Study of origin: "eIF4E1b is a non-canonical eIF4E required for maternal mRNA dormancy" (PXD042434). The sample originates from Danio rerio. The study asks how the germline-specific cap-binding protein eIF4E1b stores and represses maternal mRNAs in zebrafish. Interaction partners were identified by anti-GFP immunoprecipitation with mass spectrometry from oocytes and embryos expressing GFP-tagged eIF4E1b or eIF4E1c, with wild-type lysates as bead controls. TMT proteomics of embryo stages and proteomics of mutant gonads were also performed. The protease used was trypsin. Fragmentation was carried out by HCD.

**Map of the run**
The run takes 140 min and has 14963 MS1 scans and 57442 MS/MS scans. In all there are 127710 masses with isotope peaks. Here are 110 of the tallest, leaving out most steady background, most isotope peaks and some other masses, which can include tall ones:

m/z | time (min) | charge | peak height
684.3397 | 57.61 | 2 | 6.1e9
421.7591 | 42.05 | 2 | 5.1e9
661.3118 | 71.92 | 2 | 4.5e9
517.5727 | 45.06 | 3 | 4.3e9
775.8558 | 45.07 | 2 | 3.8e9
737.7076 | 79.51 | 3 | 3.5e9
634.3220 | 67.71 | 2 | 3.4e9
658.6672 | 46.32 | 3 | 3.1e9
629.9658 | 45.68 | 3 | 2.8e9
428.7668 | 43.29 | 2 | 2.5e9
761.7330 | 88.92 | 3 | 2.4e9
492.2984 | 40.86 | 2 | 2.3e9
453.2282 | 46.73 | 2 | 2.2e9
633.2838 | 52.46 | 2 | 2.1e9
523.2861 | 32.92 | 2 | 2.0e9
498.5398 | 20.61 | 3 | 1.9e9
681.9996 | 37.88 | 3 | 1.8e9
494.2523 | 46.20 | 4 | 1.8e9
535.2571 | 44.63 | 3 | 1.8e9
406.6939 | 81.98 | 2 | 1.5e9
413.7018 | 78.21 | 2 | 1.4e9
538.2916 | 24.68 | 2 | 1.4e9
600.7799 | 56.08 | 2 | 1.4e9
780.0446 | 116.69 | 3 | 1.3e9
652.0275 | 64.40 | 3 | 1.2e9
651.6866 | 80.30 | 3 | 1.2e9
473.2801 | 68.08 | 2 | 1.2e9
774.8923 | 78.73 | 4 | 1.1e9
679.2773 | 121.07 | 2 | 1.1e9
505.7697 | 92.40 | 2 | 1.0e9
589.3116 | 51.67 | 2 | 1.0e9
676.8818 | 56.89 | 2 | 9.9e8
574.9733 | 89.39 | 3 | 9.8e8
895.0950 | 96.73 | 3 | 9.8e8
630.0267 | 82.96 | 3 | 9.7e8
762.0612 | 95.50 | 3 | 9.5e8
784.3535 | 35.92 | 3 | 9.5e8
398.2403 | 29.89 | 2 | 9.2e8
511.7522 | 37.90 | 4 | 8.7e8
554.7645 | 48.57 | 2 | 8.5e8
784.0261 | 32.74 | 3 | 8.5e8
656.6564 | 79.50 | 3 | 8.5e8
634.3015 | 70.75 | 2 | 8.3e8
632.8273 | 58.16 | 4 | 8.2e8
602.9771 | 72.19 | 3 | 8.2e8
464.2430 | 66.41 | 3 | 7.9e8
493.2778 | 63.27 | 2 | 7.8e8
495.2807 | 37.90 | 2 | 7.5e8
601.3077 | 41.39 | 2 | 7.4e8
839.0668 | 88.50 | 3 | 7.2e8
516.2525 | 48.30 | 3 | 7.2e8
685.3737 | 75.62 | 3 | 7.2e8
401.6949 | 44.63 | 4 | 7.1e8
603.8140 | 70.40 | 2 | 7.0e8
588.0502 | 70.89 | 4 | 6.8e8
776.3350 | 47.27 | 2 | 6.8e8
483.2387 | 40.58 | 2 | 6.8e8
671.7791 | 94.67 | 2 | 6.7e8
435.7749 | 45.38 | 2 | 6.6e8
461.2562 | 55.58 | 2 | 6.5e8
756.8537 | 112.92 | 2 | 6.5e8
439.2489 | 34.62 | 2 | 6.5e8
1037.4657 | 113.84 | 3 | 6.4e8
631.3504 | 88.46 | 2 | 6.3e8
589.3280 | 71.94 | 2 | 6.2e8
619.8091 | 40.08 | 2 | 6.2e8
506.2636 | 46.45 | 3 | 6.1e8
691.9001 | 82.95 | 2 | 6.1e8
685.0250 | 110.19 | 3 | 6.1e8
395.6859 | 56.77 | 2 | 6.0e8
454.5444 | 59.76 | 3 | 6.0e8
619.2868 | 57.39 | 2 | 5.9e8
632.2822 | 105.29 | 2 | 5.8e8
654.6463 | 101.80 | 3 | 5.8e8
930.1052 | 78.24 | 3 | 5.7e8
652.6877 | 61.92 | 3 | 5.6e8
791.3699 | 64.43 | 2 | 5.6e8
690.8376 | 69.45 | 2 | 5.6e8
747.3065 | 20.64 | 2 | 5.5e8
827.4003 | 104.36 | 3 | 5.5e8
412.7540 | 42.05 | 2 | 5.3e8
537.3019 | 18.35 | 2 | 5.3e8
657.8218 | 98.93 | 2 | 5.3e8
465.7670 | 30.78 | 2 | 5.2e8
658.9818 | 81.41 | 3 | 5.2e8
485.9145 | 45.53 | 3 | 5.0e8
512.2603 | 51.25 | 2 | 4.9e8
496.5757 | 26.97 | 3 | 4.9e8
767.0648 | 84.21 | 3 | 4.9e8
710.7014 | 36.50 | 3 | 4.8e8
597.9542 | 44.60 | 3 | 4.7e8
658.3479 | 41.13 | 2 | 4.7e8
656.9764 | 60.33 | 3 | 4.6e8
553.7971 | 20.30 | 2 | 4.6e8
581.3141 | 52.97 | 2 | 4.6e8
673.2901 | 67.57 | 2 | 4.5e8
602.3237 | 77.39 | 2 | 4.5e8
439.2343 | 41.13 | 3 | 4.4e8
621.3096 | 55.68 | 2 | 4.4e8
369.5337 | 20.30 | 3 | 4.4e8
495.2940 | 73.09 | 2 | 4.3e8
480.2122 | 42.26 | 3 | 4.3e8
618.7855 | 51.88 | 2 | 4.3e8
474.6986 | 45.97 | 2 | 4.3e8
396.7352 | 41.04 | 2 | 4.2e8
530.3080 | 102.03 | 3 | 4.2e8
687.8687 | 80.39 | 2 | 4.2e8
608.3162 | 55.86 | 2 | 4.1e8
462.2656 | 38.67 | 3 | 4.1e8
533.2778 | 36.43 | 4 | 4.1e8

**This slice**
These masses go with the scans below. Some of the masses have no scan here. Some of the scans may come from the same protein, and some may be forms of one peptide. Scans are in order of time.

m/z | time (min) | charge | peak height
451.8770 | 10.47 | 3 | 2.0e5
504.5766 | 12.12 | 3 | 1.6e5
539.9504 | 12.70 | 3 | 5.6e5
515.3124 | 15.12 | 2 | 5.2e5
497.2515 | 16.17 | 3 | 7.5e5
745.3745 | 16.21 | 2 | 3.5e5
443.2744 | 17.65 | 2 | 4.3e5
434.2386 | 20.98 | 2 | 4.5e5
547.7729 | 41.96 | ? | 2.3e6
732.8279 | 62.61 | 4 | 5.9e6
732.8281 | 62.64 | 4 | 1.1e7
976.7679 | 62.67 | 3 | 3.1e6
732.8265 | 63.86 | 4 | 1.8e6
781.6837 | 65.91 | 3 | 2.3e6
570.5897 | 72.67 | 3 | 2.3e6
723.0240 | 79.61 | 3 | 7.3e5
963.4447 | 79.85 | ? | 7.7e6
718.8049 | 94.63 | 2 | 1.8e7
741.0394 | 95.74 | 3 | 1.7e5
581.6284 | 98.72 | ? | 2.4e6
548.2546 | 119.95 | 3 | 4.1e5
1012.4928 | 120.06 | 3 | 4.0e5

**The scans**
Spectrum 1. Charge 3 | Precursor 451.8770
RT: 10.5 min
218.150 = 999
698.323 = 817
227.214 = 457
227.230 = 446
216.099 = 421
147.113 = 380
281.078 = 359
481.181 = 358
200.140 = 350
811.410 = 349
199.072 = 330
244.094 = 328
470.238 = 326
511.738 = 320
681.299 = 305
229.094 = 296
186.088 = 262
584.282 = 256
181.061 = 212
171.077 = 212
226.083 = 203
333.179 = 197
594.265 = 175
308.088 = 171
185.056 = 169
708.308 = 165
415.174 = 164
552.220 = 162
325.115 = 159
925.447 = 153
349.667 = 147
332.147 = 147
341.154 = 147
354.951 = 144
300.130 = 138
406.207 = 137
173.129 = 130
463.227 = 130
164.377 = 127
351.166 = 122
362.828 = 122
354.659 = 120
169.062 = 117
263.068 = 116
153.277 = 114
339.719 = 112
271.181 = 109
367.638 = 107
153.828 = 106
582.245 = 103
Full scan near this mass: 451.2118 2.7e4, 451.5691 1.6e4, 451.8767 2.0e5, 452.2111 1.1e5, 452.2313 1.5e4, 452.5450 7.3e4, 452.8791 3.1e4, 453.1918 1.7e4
Peak assignments: y2 (218.15), y6 (698.32), a2 (216.10), y1 (147.11), int. NNHD (481.18), y2-H2O (200.14), y7 (811.41), b2 (244.09), y4 (470.24), y9-NH3++ (511.74), y6-NH3 (681.30), int. NN (229.09), int. AN (186.09), y5 (584.28), b2-H2O (226.08), y3 (333.18), y8 (925.45), y6++ (349.67), y6-NH3++ (341.15), int. ANN (300.13), y7++ (406.21), y8++ (463.23)
Best candidate: NEANNINNHDAK (99%)
Source protein: Eukaryotic translation initiation factor 4E-binding protein 2 (eif4ebp2, Q6NYL2)

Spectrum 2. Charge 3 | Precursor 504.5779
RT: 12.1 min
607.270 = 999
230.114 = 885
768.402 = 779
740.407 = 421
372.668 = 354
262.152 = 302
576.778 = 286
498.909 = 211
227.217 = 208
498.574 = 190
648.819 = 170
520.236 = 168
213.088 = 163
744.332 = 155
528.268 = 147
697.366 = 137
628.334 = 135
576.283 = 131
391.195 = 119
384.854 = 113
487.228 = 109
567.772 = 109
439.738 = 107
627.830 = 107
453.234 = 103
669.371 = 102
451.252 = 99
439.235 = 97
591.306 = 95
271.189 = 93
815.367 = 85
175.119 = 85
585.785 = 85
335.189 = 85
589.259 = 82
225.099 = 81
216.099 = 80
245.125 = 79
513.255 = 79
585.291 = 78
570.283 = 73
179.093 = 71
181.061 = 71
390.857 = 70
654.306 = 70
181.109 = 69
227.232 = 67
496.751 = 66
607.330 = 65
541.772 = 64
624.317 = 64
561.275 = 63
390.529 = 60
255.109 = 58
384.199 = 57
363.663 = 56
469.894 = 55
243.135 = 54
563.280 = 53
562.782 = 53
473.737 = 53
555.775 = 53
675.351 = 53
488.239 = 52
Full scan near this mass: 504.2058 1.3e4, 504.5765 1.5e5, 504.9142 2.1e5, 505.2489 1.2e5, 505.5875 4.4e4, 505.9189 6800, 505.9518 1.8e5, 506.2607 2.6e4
Peak assignments: y5 (607.27), b7 (768.40), a7 (740.41), y6++ (372.67), y2 (262.15), parent-NH3+++ (498.91), parent-H2O+++ (498.57), y11++ (648.82), y4 (520.24), y6 (744.33), b6 (697.37), y3 (391.20), b4 (487.23), b8++ (453.23), a6 (669.37), y10++ (591.31), y7 (815.37), y1 (175.12), y5-H2O (589.26), int. HS (225.10), b2 (216.10), y2-NH3 (245.13), y9++ (513.26), b9++ (496.75), b10++ (561.28), y6-H2O++ (363.66), b9-NH3++ (488.24)
Best candidate: SQDRPLAHSEESR (99%)
Source protein: Serine/threonine-protein kinase SMG1 (smg1, C5J7W8)

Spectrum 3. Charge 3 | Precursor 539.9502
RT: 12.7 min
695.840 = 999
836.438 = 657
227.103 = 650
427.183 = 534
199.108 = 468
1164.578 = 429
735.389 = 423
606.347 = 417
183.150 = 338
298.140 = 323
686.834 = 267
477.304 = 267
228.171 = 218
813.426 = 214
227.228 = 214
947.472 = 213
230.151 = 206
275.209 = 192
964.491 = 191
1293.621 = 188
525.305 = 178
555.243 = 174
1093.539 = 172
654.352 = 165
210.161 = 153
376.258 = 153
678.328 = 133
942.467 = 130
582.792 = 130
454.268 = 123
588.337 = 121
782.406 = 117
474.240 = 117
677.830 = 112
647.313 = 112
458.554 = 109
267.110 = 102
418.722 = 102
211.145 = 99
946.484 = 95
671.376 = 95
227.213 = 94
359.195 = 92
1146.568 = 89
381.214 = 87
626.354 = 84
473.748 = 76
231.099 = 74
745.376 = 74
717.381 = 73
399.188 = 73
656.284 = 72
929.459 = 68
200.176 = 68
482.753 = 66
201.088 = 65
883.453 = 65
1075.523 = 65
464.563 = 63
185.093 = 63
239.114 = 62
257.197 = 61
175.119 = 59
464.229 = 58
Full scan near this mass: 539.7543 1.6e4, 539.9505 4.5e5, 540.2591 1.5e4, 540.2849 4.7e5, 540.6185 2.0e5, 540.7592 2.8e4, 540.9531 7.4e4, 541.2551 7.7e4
Peak assignments: y12++ (695.84), y7 (836.44), int. PE (227.10), int. PEAE (427.18), int. PE-CO (199.11), y10 (1164.58), y6 (735.39), y5 (606.35), int. PEA (298.14), y12-H2O++ (686.83), y4 (477.30), b2 (228.17), y8-NH3 (947.47), y4-H2O++ (230.15), y2 (275.21), y8 (964.49), y11 (1293.62), b5 (525.31), int. PEAEQ (555.24), y9 (1093.54), b6 (654.35), b2-H2O (210.16), y3 (376.26), y10++ (582.79), b4 (454.27), y5-H2O (588.34), b7 (782.41), y8-NH3++ (474.24), y11++ (647.31), y7++ (418.72), b2-NH3 (211.15), y8-H2O (946.48), y6-H2O++ (359.20), y10-H2O (1146.57), a6 (626.35), y8-H2O++ (473.75), int. TE (231.10), y13++ (745.38), y6-H2O (717.38), a2 (200.18), y8++ (482.75), int. EA (201.09), b8 (883.45), y9-H2O (1075.52), y12+++ iso1 (464.56), y2-H2O (257.20), y12+++ (464.23)
Best candidate: KVPEAEQTEETTKK (99%)
Source protein: Myb-binding protein 1A-like protein (mybbp1a, Q6DRL5)

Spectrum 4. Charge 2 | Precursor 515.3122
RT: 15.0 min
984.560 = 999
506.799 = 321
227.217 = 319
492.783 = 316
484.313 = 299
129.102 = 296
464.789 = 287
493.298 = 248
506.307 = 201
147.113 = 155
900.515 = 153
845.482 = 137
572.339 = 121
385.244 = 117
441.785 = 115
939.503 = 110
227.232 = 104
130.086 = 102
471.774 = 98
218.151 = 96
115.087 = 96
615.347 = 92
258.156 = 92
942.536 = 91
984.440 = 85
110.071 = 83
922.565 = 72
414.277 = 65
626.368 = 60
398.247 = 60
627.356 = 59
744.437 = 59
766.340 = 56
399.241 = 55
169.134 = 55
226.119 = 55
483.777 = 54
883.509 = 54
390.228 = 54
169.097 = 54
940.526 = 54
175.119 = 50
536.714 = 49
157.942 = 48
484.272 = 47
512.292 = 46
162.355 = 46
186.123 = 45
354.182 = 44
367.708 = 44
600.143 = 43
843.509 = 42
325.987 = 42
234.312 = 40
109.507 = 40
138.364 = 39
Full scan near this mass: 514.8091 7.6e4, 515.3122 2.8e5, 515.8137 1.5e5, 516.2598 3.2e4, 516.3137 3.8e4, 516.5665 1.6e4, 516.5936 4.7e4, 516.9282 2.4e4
Peak assignments: -
Best candidate: none found

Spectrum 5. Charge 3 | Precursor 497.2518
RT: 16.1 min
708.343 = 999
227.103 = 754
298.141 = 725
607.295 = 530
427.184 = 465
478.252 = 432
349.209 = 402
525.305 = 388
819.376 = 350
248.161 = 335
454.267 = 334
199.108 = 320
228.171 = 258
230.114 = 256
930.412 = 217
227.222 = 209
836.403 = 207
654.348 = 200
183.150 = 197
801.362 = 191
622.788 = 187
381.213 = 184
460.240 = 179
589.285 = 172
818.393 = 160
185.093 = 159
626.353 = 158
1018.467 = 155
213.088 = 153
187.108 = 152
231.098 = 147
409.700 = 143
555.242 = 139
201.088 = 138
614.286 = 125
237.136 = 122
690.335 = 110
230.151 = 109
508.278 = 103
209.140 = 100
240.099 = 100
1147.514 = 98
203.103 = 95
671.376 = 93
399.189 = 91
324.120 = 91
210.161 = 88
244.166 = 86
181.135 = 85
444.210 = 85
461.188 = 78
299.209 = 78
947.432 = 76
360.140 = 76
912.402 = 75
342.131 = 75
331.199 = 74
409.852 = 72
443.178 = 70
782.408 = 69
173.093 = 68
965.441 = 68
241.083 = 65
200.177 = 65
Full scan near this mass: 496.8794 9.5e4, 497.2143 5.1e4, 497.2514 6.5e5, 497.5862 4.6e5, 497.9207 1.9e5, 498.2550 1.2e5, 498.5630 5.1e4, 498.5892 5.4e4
Against scan 3, this peptide measures about 128.10 Da lighter. The peaks in common include scan 3's b2, b4, b5, b6 and b7. Moved by the same mass: scan 3's y3 to 248.16 (y2 here), y4 to 349.21 (y3 here), y5 to 478.25 (y4 here), y6 to 607.30 (y5 here), y7 to 708.34 (y6 here).
Peak assignments: y6 (708.34), int. PE (227.10), int. PEA (298.14), y5 (607.30), int. PEAE (427.18), y4 (478.25), y3 (349.21), b5 (525.31), y7-NH3 (819.38), y2 (248.16), b4 (454.27), int. PE-CO (199.11), b2 (228.17), int. QT (230.11), y7 (836.40), b6 (654.35), y11-H2O++ (622.79), y4-H2O (460.24), y5-H2O (589.29), y7-H2O (818.39), int. TT-H2O (185.09), a6 (626.35), y9-H2O (1018.47), int. TE-H2O (213.09), int. TE (231.10), y7-H2O++ (409.70), int. PEAEQ (555.24), int. EA (201.09), y6-H2O (690.34), y2-H2O (230.15), b5-NH3 (508.28), y10-H2O (1147.51), int. TT (203.10), b2-H2O (210.16), int. TEET (461.19), y8-H2O (947.43), int. TEE (360.14), int. TEE-H2O (342.13), y3-H2O (331.20), b7 (782.41), int. EA-CO (173.09), y8 (965.44), a2 (200.18)
Best candidate: KVPEAEQTEETTK (99%)
Source protein: Myb-binding protein 1A-like protein (mybbp1a, Q6DRL5)

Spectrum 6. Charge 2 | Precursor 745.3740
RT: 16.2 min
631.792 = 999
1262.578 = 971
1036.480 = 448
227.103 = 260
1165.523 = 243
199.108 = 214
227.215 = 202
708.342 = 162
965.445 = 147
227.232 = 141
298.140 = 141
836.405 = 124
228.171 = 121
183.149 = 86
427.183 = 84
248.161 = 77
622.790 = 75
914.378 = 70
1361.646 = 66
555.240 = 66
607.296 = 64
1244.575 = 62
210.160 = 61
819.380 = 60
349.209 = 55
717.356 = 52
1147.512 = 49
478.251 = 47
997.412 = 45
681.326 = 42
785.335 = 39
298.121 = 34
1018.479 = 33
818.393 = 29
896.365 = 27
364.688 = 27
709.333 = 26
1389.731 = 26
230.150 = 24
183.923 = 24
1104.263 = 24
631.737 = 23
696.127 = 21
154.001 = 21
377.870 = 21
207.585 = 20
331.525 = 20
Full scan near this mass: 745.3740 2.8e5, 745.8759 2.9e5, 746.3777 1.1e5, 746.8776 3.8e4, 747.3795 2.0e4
The same neutral mass as scan 5, in a different charge state and at about the same time. The peaks in common include scan 5's b2, y2, y3, y4, y5, y6, y7 and y8.
Peak assignments: y11++ (631.79), y11 (1262.58), y9 (1036.48), int. PE (227.10), y10 (1165.52), int. PE-CO (199.11), y6 (708.34), y8 (965.45), int. PEA (298.14), y7 (836.41), b2 (228.17), int. PEAE (427.18), y2 (248.16), y11-H2O++ (622.79), y12 (1361.65), int. PEAEQ (555.24), y5 (607.30), y11-H2O (1244.58), b2-H2O (210.16), y7-NH3 (819.38), y3 (349.21), y10-H2O (1147.51), y4 (478.25), y12++ (681.33), y9-H2O (1018.48), y7-H2O (818.39), y2-H2O (230.15)
Best candidate: KVPEAEQTEETTK (99%)
Source protein: Myb-binding protein 1A-like protein (mybbp1a, Q6DRL5)

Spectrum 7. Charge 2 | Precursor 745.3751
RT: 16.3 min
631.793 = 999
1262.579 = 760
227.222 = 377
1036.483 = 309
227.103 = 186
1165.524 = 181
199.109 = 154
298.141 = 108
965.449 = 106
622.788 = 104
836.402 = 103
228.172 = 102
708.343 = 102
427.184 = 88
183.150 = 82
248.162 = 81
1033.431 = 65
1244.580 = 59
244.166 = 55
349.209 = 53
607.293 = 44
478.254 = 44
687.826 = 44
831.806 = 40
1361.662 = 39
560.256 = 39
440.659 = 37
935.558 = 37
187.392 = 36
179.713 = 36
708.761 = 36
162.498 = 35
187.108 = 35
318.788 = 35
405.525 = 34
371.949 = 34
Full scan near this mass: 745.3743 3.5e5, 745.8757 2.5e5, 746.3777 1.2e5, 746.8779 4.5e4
Same neutral mass as scan 5, at another charge and at about the same time. The peaks in common include scan 5's b2, y2, y3, y4, y5, y6, y7 and y8.
Peak assignments: y11++ (631.79), y11 (1262.58), y9 (1036.48), int. PE (227.10), y10 (1165.52), int. PE-CO (199.11), int. PEA (298.14), y8 (965.45), y11-H2O++ (622.79), y7 (836.40), b2 (228.17), y6 (708.34), int. PEAE (427.18), y2 (248.16), y3 (349.21), y5 (607.29), y4 (478.25)
Best candidate: KVPEAEQTEETTK (99%)
Source protein: Myb-binding protein 1A-like protein (mybbp1a, Q6DRL5)

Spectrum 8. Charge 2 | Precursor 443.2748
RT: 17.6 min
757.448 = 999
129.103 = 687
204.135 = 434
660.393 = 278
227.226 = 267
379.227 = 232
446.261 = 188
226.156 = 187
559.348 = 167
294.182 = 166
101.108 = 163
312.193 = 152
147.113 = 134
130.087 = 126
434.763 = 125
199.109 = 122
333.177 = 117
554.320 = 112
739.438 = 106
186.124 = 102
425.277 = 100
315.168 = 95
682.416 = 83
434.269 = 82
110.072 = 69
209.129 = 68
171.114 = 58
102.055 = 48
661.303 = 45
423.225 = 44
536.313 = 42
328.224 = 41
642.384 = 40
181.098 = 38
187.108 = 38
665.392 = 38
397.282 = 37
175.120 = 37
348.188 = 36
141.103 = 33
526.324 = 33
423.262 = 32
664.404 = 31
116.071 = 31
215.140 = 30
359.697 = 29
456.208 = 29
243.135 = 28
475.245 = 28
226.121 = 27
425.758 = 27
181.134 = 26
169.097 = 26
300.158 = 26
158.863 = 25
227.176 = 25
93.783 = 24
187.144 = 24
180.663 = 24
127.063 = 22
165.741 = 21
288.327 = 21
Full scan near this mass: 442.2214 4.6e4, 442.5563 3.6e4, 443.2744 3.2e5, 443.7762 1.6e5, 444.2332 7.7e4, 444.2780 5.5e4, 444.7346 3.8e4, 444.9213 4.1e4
Peak assignments: y7 (757.45), y1-H2O (129.10), y2 (204.14), y6 (660.39), y7++ (379.23), y4 (446.26), b2 (226.16), y5 (559.35), int. PTI-H2O (294.18), a1 (101.11), int. PTI (312.19), y1 (147.11), y1-NH3 (130.09), parent-NH3++ (434.76), int. PT (199.11), y3 (333.18), int. PTILE (554.32), b7 (739.44), y2-H2O (186.12), int. PTIL (425.28), y3-H2O (315.17), b6 (682.42), parent-H2O++ (434.27), b2-NH3 (209.13), int. PT-CO (171.11), immonium E (102.06), int. TIL (328.22), y6-H2O (642.38), int. PT-H2O (181.10), y2-NH3 (187.11), b6-NH3 (665.39), b4-NH3 (423.26), b6-H2O (664.40), int. TI (215.14), int. LE (243.14), int. LEG (300.16), int. IL (227.18), int. TI-CO (187.14)
Best candidate: KPTILEGK (99%)
Source protein: Myb-binding protein 1A-like protein (mybbp1a, Q6DRL5)

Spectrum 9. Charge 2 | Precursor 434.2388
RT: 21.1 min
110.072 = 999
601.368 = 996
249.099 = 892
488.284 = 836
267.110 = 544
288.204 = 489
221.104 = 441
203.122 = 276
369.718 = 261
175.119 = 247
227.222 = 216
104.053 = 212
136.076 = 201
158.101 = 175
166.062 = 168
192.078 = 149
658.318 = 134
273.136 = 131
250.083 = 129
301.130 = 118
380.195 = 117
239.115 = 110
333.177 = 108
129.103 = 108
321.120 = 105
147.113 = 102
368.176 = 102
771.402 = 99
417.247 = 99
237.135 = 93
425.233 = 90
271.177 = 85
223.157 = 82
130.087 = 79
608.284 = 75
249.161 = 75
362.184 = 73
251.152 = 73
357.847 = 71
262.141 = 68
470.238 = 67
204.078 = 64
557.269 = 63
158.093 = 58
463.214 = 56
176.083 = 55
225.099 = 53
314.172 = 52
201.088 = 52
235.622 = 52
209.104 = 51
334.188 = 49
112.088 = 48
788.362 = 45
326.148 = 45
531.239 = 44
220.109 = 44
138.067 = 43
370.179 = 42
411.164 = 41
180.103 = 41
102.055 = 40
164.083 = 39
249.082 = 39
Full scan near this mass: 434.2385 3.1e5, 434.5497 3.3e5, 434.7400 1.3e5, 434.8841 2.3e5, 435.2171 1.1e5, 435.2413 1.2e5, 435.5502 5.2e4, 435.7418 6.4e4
Peak assignments: immonium H (110.07), y5 (601.37), b2-H2O (249.10), y4 (488.28), b2 (267.11), y2 (288.20), y6++ (369.72), y1 (175.12), b3 (380.20), a2 (239.12), y3 (417.25), parent-H2O++ (425.23), y2-NH3 (271.18), int. HI-CO (223.16), b3-H2O (362.18), int. HI (251.15), y1-NH3 (158.09), int. IAE (314.17), int. AE (201.09), immonium R-NH3 (112.09), a1 (102.06)
Best candidate: EHIAELR (98%)
Source protein: Ribosomal RNA-processing protein 7 homolog A (rrp7a, Q568T7)
Probable second peptide in the scan: MVHYLTSHADK/3 at m/z 434.55, with y1 (147.11), y2 (262.14), y3 (333.18), b3 (368.18), y4 (470.24), b4 (531.24), y5 (557.27), y6 (658.32), y7 (771.40)

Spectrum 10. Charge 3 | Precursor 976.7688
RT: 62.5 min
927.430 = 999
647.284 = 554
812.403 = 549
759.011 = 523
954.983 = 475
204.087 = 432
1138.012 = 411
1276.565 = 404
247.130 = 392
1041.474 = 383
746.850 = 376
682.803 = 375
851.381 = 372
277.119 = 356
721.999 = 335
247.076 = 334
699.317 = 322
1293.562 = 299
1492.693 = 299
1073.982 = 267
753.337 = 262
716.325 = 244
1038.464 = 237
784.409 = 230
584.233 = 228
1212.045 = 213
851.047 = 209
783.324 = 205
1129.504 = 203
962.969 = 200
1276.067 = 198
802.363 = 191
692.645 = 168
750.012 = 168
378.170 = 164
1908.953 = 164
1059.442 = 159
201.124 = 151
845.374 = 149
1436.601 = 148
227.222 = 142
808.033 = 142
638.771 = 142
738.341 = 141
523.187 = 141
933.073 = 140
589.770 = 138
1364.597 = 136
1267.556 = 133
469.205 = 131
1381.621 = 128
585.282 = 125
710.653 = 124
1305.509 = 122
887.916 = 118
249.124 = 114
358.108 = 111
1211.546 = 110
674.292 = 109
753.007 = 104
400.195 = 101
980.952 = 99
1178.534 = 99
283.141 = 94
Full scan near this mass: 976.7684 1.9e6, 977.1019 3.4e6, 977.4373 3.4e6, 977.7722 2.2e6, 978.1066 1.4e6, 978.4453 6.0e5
Peak assignments: b8 (927.43), b11++ (647.28), b7 (812.40), b21++ (1138.01), b23++ iso1 (1276.57), y2 (247.13), b9 (1041.47), b13++ (746.85), b12++ (682.80), int. FE (277.12), int. MD (247.08), b6 (699.32), b11 (1293.56), b13 (1492.69), b20++ (1073.98), b19++ (1038.46), a7 (784.41), int. PGQGED (584.23), b22++ iso1 (1212.05), b21-NH3++ (1129.50), b23++ (1276.07), y3 (378.17), y13 (1436.60), b11-NH3++ (638.77), b13-NH3++ (738.34), int. FEMD (523.19), b10++ (589.77), b12 (1364.60), b23-NH3++ (1267.56), int. PGQGE (469.21), b5 (585.28), b16++ (887.92), int. FE-CO (249.12), b22++ (1211.55), b12-NH3++ (674.29), b3 (400.20), b18++ (980.95), b10 (1178.53), int. PGQ (283.14)
Best candidate: RNEANNIN(+0.98)NHDAKPGQGEDAQFEMDI (95%)
Source protein: Eukaryotic translation initiation factor 4E-binding protein 2 (eif4ebp2, Q6NYL2)

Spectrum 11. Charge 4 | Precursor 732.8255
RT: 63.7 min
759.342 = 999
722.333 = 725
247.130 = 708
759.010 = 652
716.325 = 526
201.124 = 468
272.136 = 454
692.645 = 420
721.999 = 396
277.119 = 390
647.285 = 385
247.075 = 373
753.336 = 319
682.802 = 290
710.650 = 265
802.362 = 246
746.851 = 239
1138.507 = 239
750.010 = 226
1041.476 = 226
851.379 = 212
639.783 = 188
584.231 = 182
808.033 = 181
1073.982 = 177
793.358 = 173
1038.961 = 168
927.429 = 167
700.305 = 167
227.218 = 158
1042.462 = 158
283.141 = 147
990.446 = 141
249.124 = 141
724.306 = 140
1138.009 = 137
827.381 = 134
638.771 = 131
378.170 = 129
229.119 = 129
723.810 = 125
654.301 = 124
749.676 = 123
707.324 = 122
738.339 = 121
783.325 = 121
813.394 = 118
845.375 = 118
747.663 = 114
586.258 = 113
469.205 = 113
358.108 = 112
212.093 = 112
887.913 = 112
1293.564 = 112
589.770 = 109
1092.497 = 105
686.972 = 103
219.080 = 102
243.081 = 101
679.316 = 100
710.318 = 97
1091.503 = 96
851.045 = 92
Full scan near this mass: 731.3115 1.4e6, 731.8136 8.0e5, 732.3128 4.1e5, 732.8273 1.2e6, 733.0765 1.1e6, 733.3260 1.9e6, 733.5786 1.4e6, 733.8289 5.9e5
The same neutral mass as scan 10, at another charge. A modification may sit on another residue here, which would move the fragments between the two sites. The peaks in common include scan 10's b11++, b12++, b13++, b16++, b20++, b21++, y2 and y3.
Peak assignments: b21+++ iso1 (759.34), y2 (247.13), b21+++ (759.01), b20+++ (716.33), b2 (272.14), b19+++ (692.65), int. FE (277.12), b11++ (647.29), int. MD (247.08), b12++ (682.80), b13++ (746.85), b21++ iso1 (1138.51), b9 (1041.48), b23+++ iso1 (851.38), int. PGQGED (584.23), b22+++ (808.03), b20++ (1073.98), b8 (927.43), b6 (700.31), int. PGQ (283.14), int. FE-CO (249.12), b21++ (1138.01), b11-NH3++ (638.77), y3 (378.17), y2-H2O (229.12), b18+++ (654.30), b13-NH3++ (738.34), b7 (813.39), b5 (586.26), int. PGQGE (469.21), b16++ (887.91), b11 (1293.56), b10++ (589.77), int. MD-CO (219.08), b23+++ (851.05)
Best candidate: RN(+0.98)EANNINNHDAKPGQGEDAQFEMDI (85%) / RNEAN(+0.98)NINNHDAKPGQGEDAQFEMDI (10%)
Localization is not certain.
Source protein: Eukaryotic translation initiation factor 4E-binding protein 2 (eif4ebp2, Q6NYL2)

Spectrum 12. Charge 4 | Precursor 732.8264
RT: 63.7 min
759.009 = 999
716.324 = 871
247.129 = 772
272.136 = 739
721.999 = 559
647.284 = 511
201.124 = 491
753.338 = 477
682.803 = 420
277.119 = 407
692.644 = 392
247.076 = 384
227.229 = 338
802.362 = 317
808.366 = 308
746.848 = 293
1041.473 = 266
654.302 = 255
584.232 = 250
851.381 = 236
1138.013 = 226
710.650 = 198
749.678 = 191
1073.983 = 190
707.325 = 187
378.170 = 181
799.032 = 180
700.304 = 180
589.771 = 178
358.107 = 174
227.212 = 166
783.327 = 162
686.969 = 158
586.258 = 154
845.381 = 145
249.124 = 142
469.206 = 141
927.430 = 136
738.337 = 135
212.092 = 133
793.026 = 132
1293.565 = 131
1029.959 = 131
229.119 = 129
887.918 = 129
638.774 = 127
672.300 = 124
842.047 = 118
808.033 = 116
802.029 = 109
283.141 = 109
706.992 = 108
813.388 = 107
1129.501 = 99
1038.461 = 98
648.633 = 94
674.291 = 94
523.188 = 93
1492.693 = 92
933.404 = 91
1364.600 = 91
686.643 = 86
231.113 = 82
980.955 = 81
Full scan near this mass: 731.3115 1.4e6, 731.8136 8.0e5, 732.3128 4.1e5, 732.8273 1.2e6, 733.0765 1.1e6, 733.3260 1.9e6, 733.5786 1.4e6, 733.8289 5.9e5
The same precursor as scan 11 and at about the same time. The peaks in common include scan 11's b19+++, b20++, b20+++, b21++, b21+++, b22+++, y2 and y3.
Peak assignments: b21+++ (759.01), b20+++ (716.32), y2 (247.13), b2 (272.14), b11++ (647.28), b12++ (682.80), int. FE (277.12), b19+++ (692.64), int. MD (247.08), b22+++ iso1 (808.37), b13++ (746.85), b9 (1041.47), b18+++ (654.30), int. PGQGED (584.23), b21++ (1138.01), b20++ (1073.98), y3 (378.17), b6 (700.30), b10++ (589.77), b5 (586.26), int. FE-CO (249.12), int. PGQGE (469.21), b8 (927.43), b13-NH3++ (738.34), b11 (1293.57), b19-NH3++ (1029.96), y2-H2O (229.12), b16++ (887.92), b11-NH3++ (638.77), b22+++ (808.03), int. PGQ (283.14), b7 (813.39), b21-NH3++ (1129.50), b19++ (1038.46), b12-NH3++ (674.29), int. FEMD (523.19), b13 (1492.69), b12 (1364.60), b18++ (980.96)
Best candidate: RN(+0.98)EANNINNHDAKPGQGEDAQFEMDI (85%) / RNEAN(+0.98)NINNHDAKPGQGEDAQFEMDI (10%)
Localization is not certain.
Source protein: Eukaryotic translation initiation factor 4E-binding protein 2 (eif4ebp2, Q6NYL2)

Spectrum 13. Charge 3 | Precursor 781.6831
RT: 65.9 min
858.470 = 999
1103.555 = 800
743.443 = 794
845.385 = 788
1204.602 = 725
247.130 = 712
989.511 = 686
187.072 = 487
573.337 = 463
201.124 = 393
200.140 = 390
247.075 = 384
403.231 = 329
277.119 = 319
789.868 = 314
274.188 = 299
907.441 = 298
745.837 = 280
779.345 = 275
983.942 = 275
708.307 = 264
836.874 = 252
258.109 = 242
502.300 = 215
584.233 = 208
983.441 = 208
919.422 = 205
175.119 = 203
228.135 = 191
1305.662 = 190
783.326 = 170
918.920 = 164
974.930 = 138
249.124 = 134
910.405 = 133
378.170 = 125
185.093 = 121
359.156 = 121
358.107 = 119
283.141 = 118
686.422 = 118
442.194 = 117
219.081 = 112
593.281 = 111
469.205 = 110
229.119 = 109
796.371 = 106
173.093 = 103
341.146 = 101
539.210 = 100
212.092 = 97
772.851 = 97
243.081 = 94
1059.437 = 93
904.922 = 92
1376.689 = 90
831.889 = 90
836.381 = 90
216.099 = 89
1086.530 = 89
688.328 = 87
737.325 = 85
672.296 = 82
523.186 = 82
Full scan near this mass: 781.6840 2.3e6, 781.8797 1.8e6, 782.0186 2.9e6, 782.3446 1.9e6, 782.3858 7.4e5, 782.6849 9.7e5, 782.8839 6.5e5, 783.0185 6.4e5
Compared with scan 11, this peptide measures about 585.25 Da lighter. Shared peaks include that scan's y2 and y3. Shifted by that mass, divided by the ion's charge: that scan's b11 to 708.31 (b6 here), b21++ to 845.39 (b16++ here).
Peak assignments: b16++ (845.39), y2 (247.13), a2 (200.14), b8 (907.44), b14++ (745.84), b7 (779.35), b18++ iso1 (983.94), b6 (708.31), b16-NH3++ (836.87), int. PGQGED (584.23), b18++ (983.44), b17++ iso1 (919.42), b2 (228.14), b17++ (918.92), b18-NH3++ (974.93), b17-NH3++ (910.41), y3 (378.17), int. PGQ (283.14), b5 (593.28), int. PGQGE (469.21), y2-H2O (229.12), b16-H2O++ (836.38), b13++ (688.33), b14-NH3++ (737.33), int. FEMD (523.19)
Best candidate: NINNHDAKPGQGEDAQFEMDI (99%)
Source protein: Eukaryotic translation initiation factor 4E-binding protein 2 (eif4ebp2, Q6NYL2)

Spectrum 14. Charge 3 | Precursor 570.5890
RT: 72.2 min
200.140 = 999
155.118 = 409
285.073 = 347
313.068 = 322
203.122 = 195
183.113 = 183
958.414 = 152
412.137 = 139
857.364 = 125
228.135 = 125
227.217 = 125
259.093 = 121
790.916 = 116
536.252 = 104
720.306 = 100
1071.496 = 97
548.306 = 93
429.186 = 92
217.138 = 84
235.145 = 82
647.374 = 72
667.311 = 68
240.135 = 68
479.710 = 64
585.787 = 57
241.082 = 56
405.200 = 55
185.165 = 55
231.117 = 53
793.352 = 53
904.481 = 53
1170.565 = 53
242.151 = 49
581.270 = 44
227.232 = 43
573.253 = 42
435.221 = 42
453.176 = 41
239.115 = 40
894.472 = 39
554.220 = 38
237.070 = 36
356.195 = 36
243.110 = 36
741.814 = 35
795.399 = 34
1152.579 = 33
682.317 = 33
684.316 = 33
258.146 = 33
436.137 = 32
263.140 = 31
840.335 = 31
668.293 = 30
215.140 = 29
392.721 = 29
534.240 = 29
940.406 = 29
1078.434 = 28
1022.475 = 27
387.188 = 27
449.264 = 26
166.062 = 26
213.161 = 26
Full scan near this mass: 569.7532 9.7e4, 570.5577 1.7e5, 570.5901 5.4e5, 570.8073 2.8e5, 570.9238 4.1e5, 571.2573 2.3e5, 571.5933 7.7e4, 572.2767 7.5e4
Peak assignments: a2 (200.14), int. C[+45.9877]Y-CO (285.07), int. C[+45.9877]Y (313.07), y8 (958.41), int. C[+45.9877]YV (412.14), y7 (857.36), b2 (228.14), y2-H2O (259.09), y9++ (536.25), y6 (720.31), y9 (1071.50), y7++ (429.19), int. YV-CO (235.15), int. EK-H2O (240.14), y8++ (479.71), y10++ (585.79), y3 (405.20), int. VI-CO (185.17), y10 (1170.57), int. HGEE (453.18), int. TH (239.12), y12++ (741.81), int. EK (258.15), int. YV (263.14), y7-NH3 (840.34), int. IT (215.14), y4 (534.24), y8-H2O (940.41), y3-H2O (387.19), int. VI (213.16)
Best candidate: NIC[+45.9877]YVITHGEEKEE (90%)
Source protein: Myosin regulatory light chain 2, skeletal muscle isoform A (mylpfa, O93409) (or a close relative)

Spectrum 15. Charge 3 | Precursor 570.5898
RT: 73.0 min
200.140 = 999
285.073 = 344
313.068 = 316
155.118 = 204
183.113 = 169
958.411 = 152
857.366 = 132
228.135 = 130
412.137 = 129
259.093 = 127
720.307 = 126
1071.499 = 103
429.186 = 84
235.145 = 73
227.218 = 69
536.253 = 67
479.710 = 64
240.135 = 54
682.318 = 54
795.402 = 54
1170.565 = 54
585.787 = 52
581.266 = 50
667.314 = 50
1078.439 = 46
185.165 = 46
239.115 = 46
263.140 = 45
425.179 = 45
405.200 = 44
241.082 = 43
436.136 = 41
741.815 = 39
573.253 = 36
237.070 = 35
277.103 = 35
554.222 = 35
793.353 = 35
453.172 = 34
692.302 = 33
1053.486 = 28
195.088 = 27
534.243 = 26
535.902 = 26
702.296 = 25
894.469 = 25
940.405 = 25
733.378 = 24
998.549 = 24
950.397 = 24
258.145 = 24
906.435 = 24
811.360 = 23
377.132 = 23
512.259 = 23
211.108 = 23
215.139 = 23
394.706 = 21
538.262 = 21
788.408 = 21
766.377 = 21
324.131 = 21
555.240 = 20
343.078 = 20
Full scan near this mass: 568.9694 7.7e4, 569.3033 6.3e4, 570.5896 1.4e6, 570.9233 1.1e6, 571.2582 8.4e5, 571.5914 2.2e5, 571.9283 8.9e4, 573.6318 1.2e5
The same precursor as scan 14. The peaks in common include scan 14's y7++, y8, y8++, y9, y9++, y10, y10++ and y12++.
Peak assignments: a2 (200.14), int. C[+45.9877]Y-CO (285.07), int. C[+45.9877]Y (313.07), y8 (958.41), y7 (857.37), b2 (228.14), int. C[+45.9877]YV (412.14), y2-H2O (259.09), y6 (720.31), y9 (1071.50), y7++ (429.19), int. YV-CO (235.15), y9++ (536.25), y8++ (479.71), int. EK-H2O (240.14), y10 (1170.57), y10++ (585.79), y11++ (667.31), int. TH (239.12), int. YV (263.14), int. THGE (425.18), y3 (405.20), y12++ (741.82), y2 (277.10), int. HGEE (453.17), y9-H2O (1053.49), int. HG (195.09), y4 (534.24), y6-H2O (702.30), y8-H2O (940.41), int. EK (258.15), b3 (377.13), b2-NH3 (211.11), int. IT (215.14), int. HGE (324.13)
Best candidate: NIC[+45.9877]YVITHGEEKEE (90%)
Source protein: Myosin regulatory light chain 2, skeletal muscle isoform A (mylpfa, O93409) (or a close relative)

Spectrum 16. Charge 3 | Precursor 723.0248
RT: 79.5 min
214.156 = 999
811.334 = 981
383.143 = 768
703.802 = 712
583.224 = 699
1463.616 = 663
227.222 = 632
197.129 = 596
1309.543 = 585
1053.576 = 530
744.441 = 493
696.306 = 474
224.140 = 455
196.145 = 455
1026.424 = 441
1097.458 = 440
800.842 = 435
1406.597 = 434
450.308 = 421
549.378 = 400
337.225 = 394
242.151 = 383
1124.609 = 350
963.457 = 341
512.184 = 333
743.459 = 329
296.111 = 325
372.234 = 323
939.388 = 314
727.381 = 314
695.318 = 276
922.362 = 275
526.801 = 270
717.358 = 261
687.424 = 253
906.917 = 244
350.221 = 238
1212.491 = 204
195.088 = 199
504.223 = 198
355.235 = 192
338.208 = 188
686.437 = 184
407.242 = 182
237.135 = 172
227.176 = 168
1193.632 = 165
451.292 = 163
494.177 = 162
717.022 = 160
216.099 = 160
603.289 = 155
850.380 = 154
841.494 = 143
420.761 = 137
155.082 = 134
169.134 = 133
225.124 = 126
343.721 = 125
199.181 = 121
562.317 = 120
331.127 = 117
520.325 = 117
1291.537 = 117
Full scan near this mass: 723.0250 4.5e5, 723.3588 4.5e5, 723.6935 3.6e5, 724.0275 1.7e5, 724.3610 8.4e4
Peak assignments: a2 (214.16), y7 (811.33), y3 (383.14), y13++ (703.80), y5 (583.22), y14 (1463.62), y12 (1309.54), b10-NH3 (1053.58), b7-NH3 (744.44), y6 (696.31), b2-H2O (224.14), y9 (1026.42), y10 (1097.46), y15++ (800.84), y13 (1406.60), b4-H2O (450.31), b5-H2O (549.38), b3-H2O (337.23), b2 (242.15), b11-NH3 (1124.61), y18++ (963.46), y4 (512.18), b7-H2O (743.46), y2 (296.11), b7-H2O++ (372.23), y8 (939.39), b14-H2O++ (727.38), y8-NH3 (922.36), b10-H2O++ (526.80), parent-H2O+++ iso1 (717.36), b6-NH3 (687.42), y17++ (906.92), int. IVH (350.22), y11 (1212.49), int. HG (195.09), b3 (355.24), b3-NH3 (338.21), b6-H2O (686.44), int. IVHG (407.24), int. VH (237.14), int. LI (227.18), b4-NH3 (451.29), y4-H2O (494.18), parent-H2O+++ (717.02), int. SQ (216.10), y16++ (850.38), b8-NH3 (841.49), b8-H2O++ (420.76), int. GP (155.08), b2-NH3 (225.12), b6-H2O++ (343.72), int. LI-CO (199.18), b11-H2O++ (562.32), int. SQD (331.13), y12-H2O (1291.54)
Best candidate: QLIIVHGPPDASQDLAESC[+45.9877]K (90%)
Source protein: Cleavage and polyadenylation specificity factor subunit 2 (cpsf2, Q6DHE5)

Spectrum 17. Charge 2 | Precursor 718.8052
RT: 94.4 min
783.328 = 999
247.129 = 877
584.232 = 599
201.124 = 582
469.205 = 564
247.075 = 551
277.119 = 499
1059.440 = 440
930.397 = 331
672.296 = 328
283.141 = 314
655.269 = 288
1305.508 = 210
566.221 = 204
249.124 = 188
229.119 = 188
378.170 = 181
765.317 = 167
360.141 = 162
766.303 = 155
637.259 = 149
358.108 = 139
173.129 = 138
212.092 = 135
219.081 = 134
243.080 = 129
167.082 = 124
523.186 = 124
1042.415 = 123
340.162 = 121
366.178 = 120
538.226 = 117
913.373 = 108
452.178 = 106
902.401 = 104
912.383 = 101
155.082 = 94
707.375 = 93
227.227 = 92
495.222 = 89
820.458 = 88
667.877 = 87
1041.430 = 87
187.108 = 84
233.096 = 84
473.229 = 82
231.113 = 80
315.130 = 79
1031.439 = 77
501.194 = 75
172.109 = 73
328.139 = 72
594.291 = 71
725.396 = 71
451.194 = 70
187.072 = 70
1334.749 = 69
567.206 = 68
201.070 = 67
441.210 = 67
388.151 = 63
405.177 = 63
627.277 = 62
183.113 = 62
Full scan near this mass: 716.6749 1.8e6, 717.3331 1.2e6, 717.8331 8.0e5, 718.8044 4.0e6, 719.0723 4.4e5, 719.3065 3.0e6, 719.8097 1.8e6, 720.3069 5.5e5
Peak assignments: b8 (783.33), y2 (247.13), b6 (584.23), b5 (469.21), int. MD (247.08), int. FE (277.12), b10 (1059.44), b9 (930.40), b3 (283.14), b7 (655.27), b12 (1305.51), b6-H2O (566.22), int. FE-CO (249.12), y2-H2O (229.12), y3 (378.17), b8-H2O (765.32), b8-NH3 (766.30), b7-H2O (637.26), int. MD-CO (219.08), int. FEMD (523.19), b10-NH3 (1042.42), b4 (340.16), b9-NH3 (913.37), b5-NH3 (452.18), a9 (902.40), b9-H2O (912.38), b2 (155.08), b10-H2O (1041.43), int. QGE (315.13), a10 (1031.44), b5-H2O (451.19), int. GE (187.07), b6-NH3 (567.21), a5 (441.21), int. QFE (405.18), a7 (627.28)
Best candidate: PGQGEDAQFEMDI (99%)
Source protein: Eukaryotic translation initiation factor 4E-binding protein 2 (eif4ebp2, Q6NYL2)

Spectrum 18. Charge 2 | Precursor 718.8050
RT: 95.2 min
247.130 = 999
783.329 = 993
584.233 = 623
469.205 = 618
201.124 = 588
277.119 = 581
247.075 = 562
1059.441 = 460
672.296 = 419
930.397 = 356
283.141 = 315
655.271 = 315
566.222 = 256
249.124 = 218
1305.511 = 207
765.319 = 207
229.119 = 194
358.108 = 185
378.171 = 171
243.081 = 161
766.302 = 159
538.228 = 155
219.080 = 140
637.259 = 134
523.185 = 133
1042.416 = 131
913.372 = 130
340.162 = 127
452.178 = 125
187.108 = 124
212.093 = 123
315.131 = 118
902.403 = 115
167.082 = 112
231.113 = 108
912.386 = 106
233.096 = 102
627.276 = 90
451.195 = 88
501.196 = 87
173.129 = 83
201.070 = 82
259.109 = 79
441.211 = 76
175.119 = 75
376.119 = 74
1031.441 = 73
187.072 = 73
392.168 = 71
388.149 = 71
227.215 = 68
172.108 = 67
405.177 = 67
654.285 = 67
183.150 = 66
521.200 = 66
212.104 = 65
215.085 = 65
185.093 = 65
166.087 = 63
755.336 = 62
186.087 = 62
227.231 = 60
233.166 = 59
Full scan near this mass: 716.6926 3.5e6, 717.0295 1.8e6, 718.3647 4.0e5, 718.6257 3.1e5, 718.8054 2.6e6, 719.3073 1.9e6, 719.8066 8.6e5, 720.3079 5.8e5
Same precursor as scan 17. Shared peaks include scan 17's b6, b7, b8, b9, b10, b12, y2 and y3.
Peak assignments: y2 (247.13), b8 (783.33), b6 (584.23), b5 (469.21), int. FE (277.12), int. MD (247.08), b10 (1059.44), b9 (930.40), b3 (283.14), b7 (655.27), b6-H2O (566.22), int. FE-CO (249.12), b12 (1305.51), b8-H2O (765.32), y2-H2O (229.12), int. EMD-H2O (358.11), y3 (378.17), b8-NH3 (766.30), int. MD-CO (219.08), b7-H2O (637.26), int. FEMD (523.19), b10-NH3 (1042.42), b9-NH3 (913.37), b4 (340.16), b5-NH3 (452.18), int. QGE (315.13), a9 (902.40), b9-H2O (912.39), a7 (627.28), b5-H2O (451.20), int. FE-H2O (259.11), a5 (441.21), int. EMD (376.12), a10 (1031.44), int. GE (187.07), int. QFE (405.18), y5 (654.29), a8 (755.34), int. GQ (186.09)
Best candidate: PGQGEDAQFEMDI (99%)
Source protein: Eukaryotic translation initiation factor 4E-binding protein 2 (eif4ebp2, Q6NYL2)

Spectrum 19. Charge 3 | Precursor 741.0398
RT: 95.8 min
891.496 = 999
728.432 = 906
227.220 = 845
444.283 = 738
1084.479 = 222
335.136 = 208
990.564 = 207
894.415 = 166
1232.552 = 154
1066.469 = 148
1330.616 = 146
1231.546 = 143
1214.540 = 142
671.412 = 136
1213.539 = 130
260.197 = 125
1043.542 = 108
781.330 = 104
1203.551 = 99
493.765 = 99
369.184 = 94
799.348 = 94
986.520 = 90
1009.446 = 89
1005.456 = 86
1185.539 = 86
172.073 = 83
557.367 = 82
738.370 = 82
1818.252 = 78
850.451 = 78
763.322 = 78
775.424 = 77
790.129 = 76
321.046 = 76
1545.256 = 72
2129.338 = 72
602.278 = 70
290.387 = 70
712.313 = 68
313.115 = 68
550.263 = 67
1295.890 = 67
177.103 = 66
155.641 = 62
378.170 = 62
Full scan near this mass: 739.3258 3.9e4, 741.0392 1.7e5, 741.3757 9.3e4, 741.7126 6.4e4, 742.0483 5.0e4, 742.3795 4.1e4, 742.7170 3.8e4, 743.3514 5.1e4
Peak assignments: y8 (891.50), y7 (728.43), y4 (444.28), b10 (1084.48), int. YGN (335.14), y9 (990.56), b8-H2O (894.42), b11 iso1 (1232.55), b10-H2O (1066.47), b12 (1330.62), b11 (1231.55), b11-H2O iso1 (1214.54), y6 (671.41), b11-H2O (1213.54), y2 (260.20), b7-H2O (781.33), a11 (1203.55), b7 (799.35), b9-H2O (1009.45), int. GN (172.07), y5 (557.37), b6 (712.31), b3-H2O (313.12)
Best candidate: ESNLMHSIN(+0.98)GFVYGNLPSLK (98%)
Source protein: ferroxidase (hephl1a, X1WD76)

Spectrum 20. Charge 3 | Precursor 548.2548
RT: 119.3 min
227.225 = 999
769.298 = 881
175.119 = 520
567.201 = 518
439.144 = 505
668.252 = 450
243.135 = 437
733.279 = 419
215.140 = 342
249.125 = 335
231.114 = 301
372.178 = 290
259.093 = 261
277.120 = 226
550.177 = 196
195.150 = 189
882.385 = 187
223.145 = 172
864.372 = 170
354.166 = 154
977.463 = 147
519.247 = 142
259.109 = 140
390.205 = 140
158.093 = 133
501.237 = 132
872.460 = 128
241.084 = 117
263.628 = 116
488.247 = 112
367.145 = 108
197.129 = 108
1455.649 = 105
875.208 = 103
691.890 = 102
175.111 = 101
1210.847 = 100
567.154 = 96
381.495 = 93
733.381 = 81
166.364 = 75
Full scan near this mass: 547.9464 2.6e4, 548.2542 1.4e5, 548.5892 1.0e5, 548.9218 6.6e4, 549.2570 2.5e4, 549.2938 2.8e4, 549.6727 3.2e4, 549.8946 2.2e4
Peak assignments: y6 (769.30), y1 (175.12), y4 (567.20), y3 (439.14), y5 (668.25), int. LE (243.14), int. LT (215.14), a2 (249.13), int. LEE (372.18), int. EE (259.09), b2 (277.12), y4-NH3 (550.18), y7 (882.39), y7-H2O (864.37), int. LEE-H2O (354.17), y8-H2O (977.46), b4 (519.25), b2-H2O (259.11), b3 (390.21), y1-NH3 (158.09), b4-H2O (501.24), int. EE-H2O (241.08), int. LT-H2O (197.13)
Best candidate: EFLEELLTTQC[+45.9877]DR (90%)
Source protein: Myosin regulatory light chain 2, skeletal muscle isoform A (mylpfa, O93409) (or a close relative)

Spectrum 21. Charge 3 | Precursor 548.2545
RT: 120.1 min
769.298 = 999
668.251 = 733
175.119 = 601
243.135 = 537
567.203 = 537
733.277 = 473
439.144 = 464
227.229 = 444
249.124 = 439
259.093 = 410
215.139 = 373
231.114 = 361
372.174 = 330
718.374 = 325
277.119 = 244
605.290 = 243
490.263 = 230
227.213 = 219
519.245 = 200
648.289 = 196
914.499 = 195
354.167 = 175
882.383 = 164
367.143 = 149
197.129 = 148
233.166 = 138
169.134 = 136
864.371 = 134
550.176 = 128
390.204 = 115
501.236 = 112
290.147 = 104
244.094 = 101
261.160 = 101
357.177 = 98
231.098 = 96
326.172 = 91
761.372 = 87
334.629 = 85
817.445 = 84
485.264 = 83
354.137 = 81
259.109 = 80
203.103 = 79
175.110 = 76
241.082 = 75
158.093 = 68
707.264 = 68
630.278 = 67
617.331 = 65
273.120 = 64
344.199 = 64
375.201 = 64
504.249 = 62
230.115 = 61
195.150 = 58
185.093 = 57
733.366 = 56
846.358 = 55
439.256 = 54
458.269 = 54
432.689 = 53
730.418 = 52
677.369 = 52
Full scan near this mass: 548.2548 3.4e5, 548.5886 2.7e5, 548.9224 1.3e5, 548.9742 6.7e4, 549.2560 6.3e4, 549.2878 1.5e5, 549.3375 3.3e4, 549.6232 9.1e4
The same precursor as scan 20. The peaks in common include scan 20's b3, b4, y1, y3, y4, y5, y6 and y7.
Peak assignments: y6 (769.30), y5 (668.25), y1 (175.12), int. LE (243.14), y4 (567.20), y3 (439.14), a2 (249.12), int. EE (259.09), int. LT (215.14), b2 (277.12), b4 (519.25), b5 (648.29), y7 (882.38), int. LT-H2O (197.13), int. FL-CO (233.17), y7-H2O (864.37), y4-NH3 (550.18), b3 (390.20), b4-H2O (501.24), y2 (290.15), int. FL (261.16), int. EE-CO (231.10), b6 (761.37), y5++ (334.63), int. LEEL (485.26), b2-H2O (259.11), int. TT (203.10), int. TT-CO (175.11), int. EE-H2O (241.08), y1-NH3 (158.09), b5-H2O (630.28), y2-NH3 (273.12), int. TQ (230.12), int. TT-H2O (185.09), y7-H2O++ (432.69)
Best candidate: EFLEELLTTQC[+45.9877]DR (90%)
Source protein: Myosin regulatory light chain 2, skeletal muscle isoform A (mylpfa, O93409) (or a close relative)

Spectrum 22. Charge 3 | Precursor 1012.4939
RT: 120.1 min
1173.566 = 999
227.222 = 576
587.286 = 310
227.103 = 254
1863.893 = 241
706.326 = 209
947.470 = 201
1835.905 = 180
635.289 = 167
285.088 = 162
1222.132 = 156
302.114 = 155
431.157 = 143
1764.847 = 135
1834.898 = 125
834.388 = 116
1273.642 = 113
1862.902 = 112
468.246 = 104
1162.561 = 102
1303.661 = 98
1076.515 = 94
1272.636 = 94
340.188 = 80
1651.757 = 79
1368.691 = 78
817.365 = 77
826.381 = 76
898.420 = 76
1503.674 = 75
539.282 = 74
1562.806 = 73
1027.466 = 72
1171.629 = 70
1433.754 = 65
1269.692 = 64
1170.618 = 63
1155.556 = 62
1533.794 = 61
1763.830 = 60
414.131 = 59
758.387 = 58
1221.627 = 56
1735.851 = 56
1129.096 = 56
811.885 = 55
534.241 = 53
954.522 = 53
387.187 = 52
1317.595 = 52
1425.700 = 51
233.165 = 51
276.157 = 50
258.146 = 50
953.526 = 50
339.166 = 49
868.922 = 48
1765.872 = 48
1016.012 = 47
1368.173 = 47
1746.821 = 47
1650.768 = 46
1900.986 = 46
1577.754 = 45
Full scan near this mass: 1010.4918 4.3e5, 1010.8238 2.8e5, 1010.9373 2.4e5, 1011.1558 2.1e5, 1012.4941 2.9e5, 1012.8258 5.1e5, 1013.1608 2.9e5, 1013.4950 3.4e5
Peak assignments: y10 (1173.57), y10++ (587.29), int. PE (227.10), b15 iso1 (1863.89), y6 (706.33), y8 (947.47), a15 iso1 (1835.91), y5 (635.29), y21++ iso1 (1222.13), b2 (302.11), b3 (431.16), a15 (1834.90), y7 (834.39), y11 iso1 (1273.64), b15 (1862.90), int. PELQ (468.25), b9 (1162.56), y9 (1076.52), y11 (1272.64), int. PEL (340.19), y12-NH3 (1368.69), y7-NH3 (817.37), b12 (1503.67), int. PELQA (539.28), y10-H2O (1155.56), b14 (1763.83), y13-NH3++ (758.39), y21++ (1221.63), y4 (534.24), y3-H2O (387.19), y2 (276.16), y2-H2O (258.15), b14-NH3 (1746.82)
Best candidate: WDEYGEIIRPEDFLVPELQATEEEK (99%)
Source protein: Cleavage and polyadenylation specificity factor subunit 2 (cpsf2, Q6DHE5)

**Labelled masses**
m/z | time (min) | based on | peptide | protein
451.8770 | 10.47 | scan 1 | NEANNINNHDAK | eif4ebp2
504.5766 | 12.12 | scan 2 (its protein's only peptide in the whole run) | SQDRPLAHSEESR | smg1 (rests on one peptide)
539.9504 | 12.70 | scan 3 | KVPEAEQTEETTKK | mybbp1a
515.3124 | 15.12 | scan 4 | not assigned | -
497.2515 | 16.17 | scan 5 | KVPEAEQTEETTK | mybbp1a
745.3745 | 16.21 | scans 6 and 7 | KVPEAEQTEETTK | mybbp1a
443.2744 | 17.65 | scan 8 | KPTILEGK | mybbp1a
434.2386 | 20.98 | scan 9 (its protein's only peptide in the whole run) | EHIAELR | rrp7a (rests on one peptide)
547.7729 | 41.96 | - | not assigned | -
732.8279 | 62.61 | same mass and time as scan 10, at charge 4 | RNEANNIN(+0.98)NHDAKPGQGEDAQFEMDI | eif4ebp2
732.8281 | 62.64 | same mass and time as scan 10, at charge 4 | RNEANNIN(+0.98)NHDAKPGQGEDAQFEMDI | eif4ebp2
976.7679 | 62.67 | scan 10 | RNEANNIN(+0.98)NHDAKPGQGEDAQFEMDI | eif4ebp2
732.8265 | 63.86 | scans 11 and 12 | RN(+0.98)EANNINNHDAKPGQGEDAQFEMDI (site uncertain) | eif4ebp2
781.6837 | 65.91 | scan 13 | NINNHDAKPGQGEDAQFEMDI | eif4ebp2
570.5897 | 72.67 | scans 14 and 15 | NIC[+45.9877]YVITHGEEKEE | mylpfa (or a close relative)
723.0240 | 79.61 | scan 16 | QLIIVHGPPDASQDLAESC[+45.9877]K | cpsf2
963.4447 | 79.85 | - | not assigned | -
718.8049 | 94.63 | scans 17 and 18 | PGQGEDAQFEMDI | eif4ebp2
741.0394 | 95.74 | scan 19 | ESNLMHSIN(+0.98)GFVYGNLPSLK | hephl1a
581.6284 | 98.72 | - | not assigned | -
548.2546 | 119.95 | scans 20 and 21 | EFLEELLTTQC[+45.9877]DR | mylpfa (or a close relative)
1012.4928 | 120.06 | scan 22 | WDEYGEIIRPEDFLVPELQATEEEK | cpsf2

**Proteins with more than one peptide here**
- Scans 1, 10, 11, 12, 13, 17 and 18: 4 peptides of Eukaryotic translation initiation factor 4E-binding protein 2 (eif4ebp2, Q6NYL2). These scans cover residues 88-113 of its 113 residues.
- Scans 3, 5, 6, 7 and 8: 3 peptides of Myb-binding protein 1A-like protein (mybbp1a, Q6DRL5). These scans cover residues 1165-1178 and 1194-1201 of its 1269 residues.
- Scans 14, 15, 20 and 21: 2 peptides of Myosin regulatory light chain 2, skeletal muscle isoform A (mylpfa, O93409). These scans cover residues 119-131 and 156-169 of its 169 residues. Each could also come from a close relative.
- Scans 16 and 22: 2 peptides of Cleavage and polyadenylation specificity factor subunit 2 (cpsf2, Q6DHE5). These scans cover residues 474-498 and 561-580 of its 790 residues.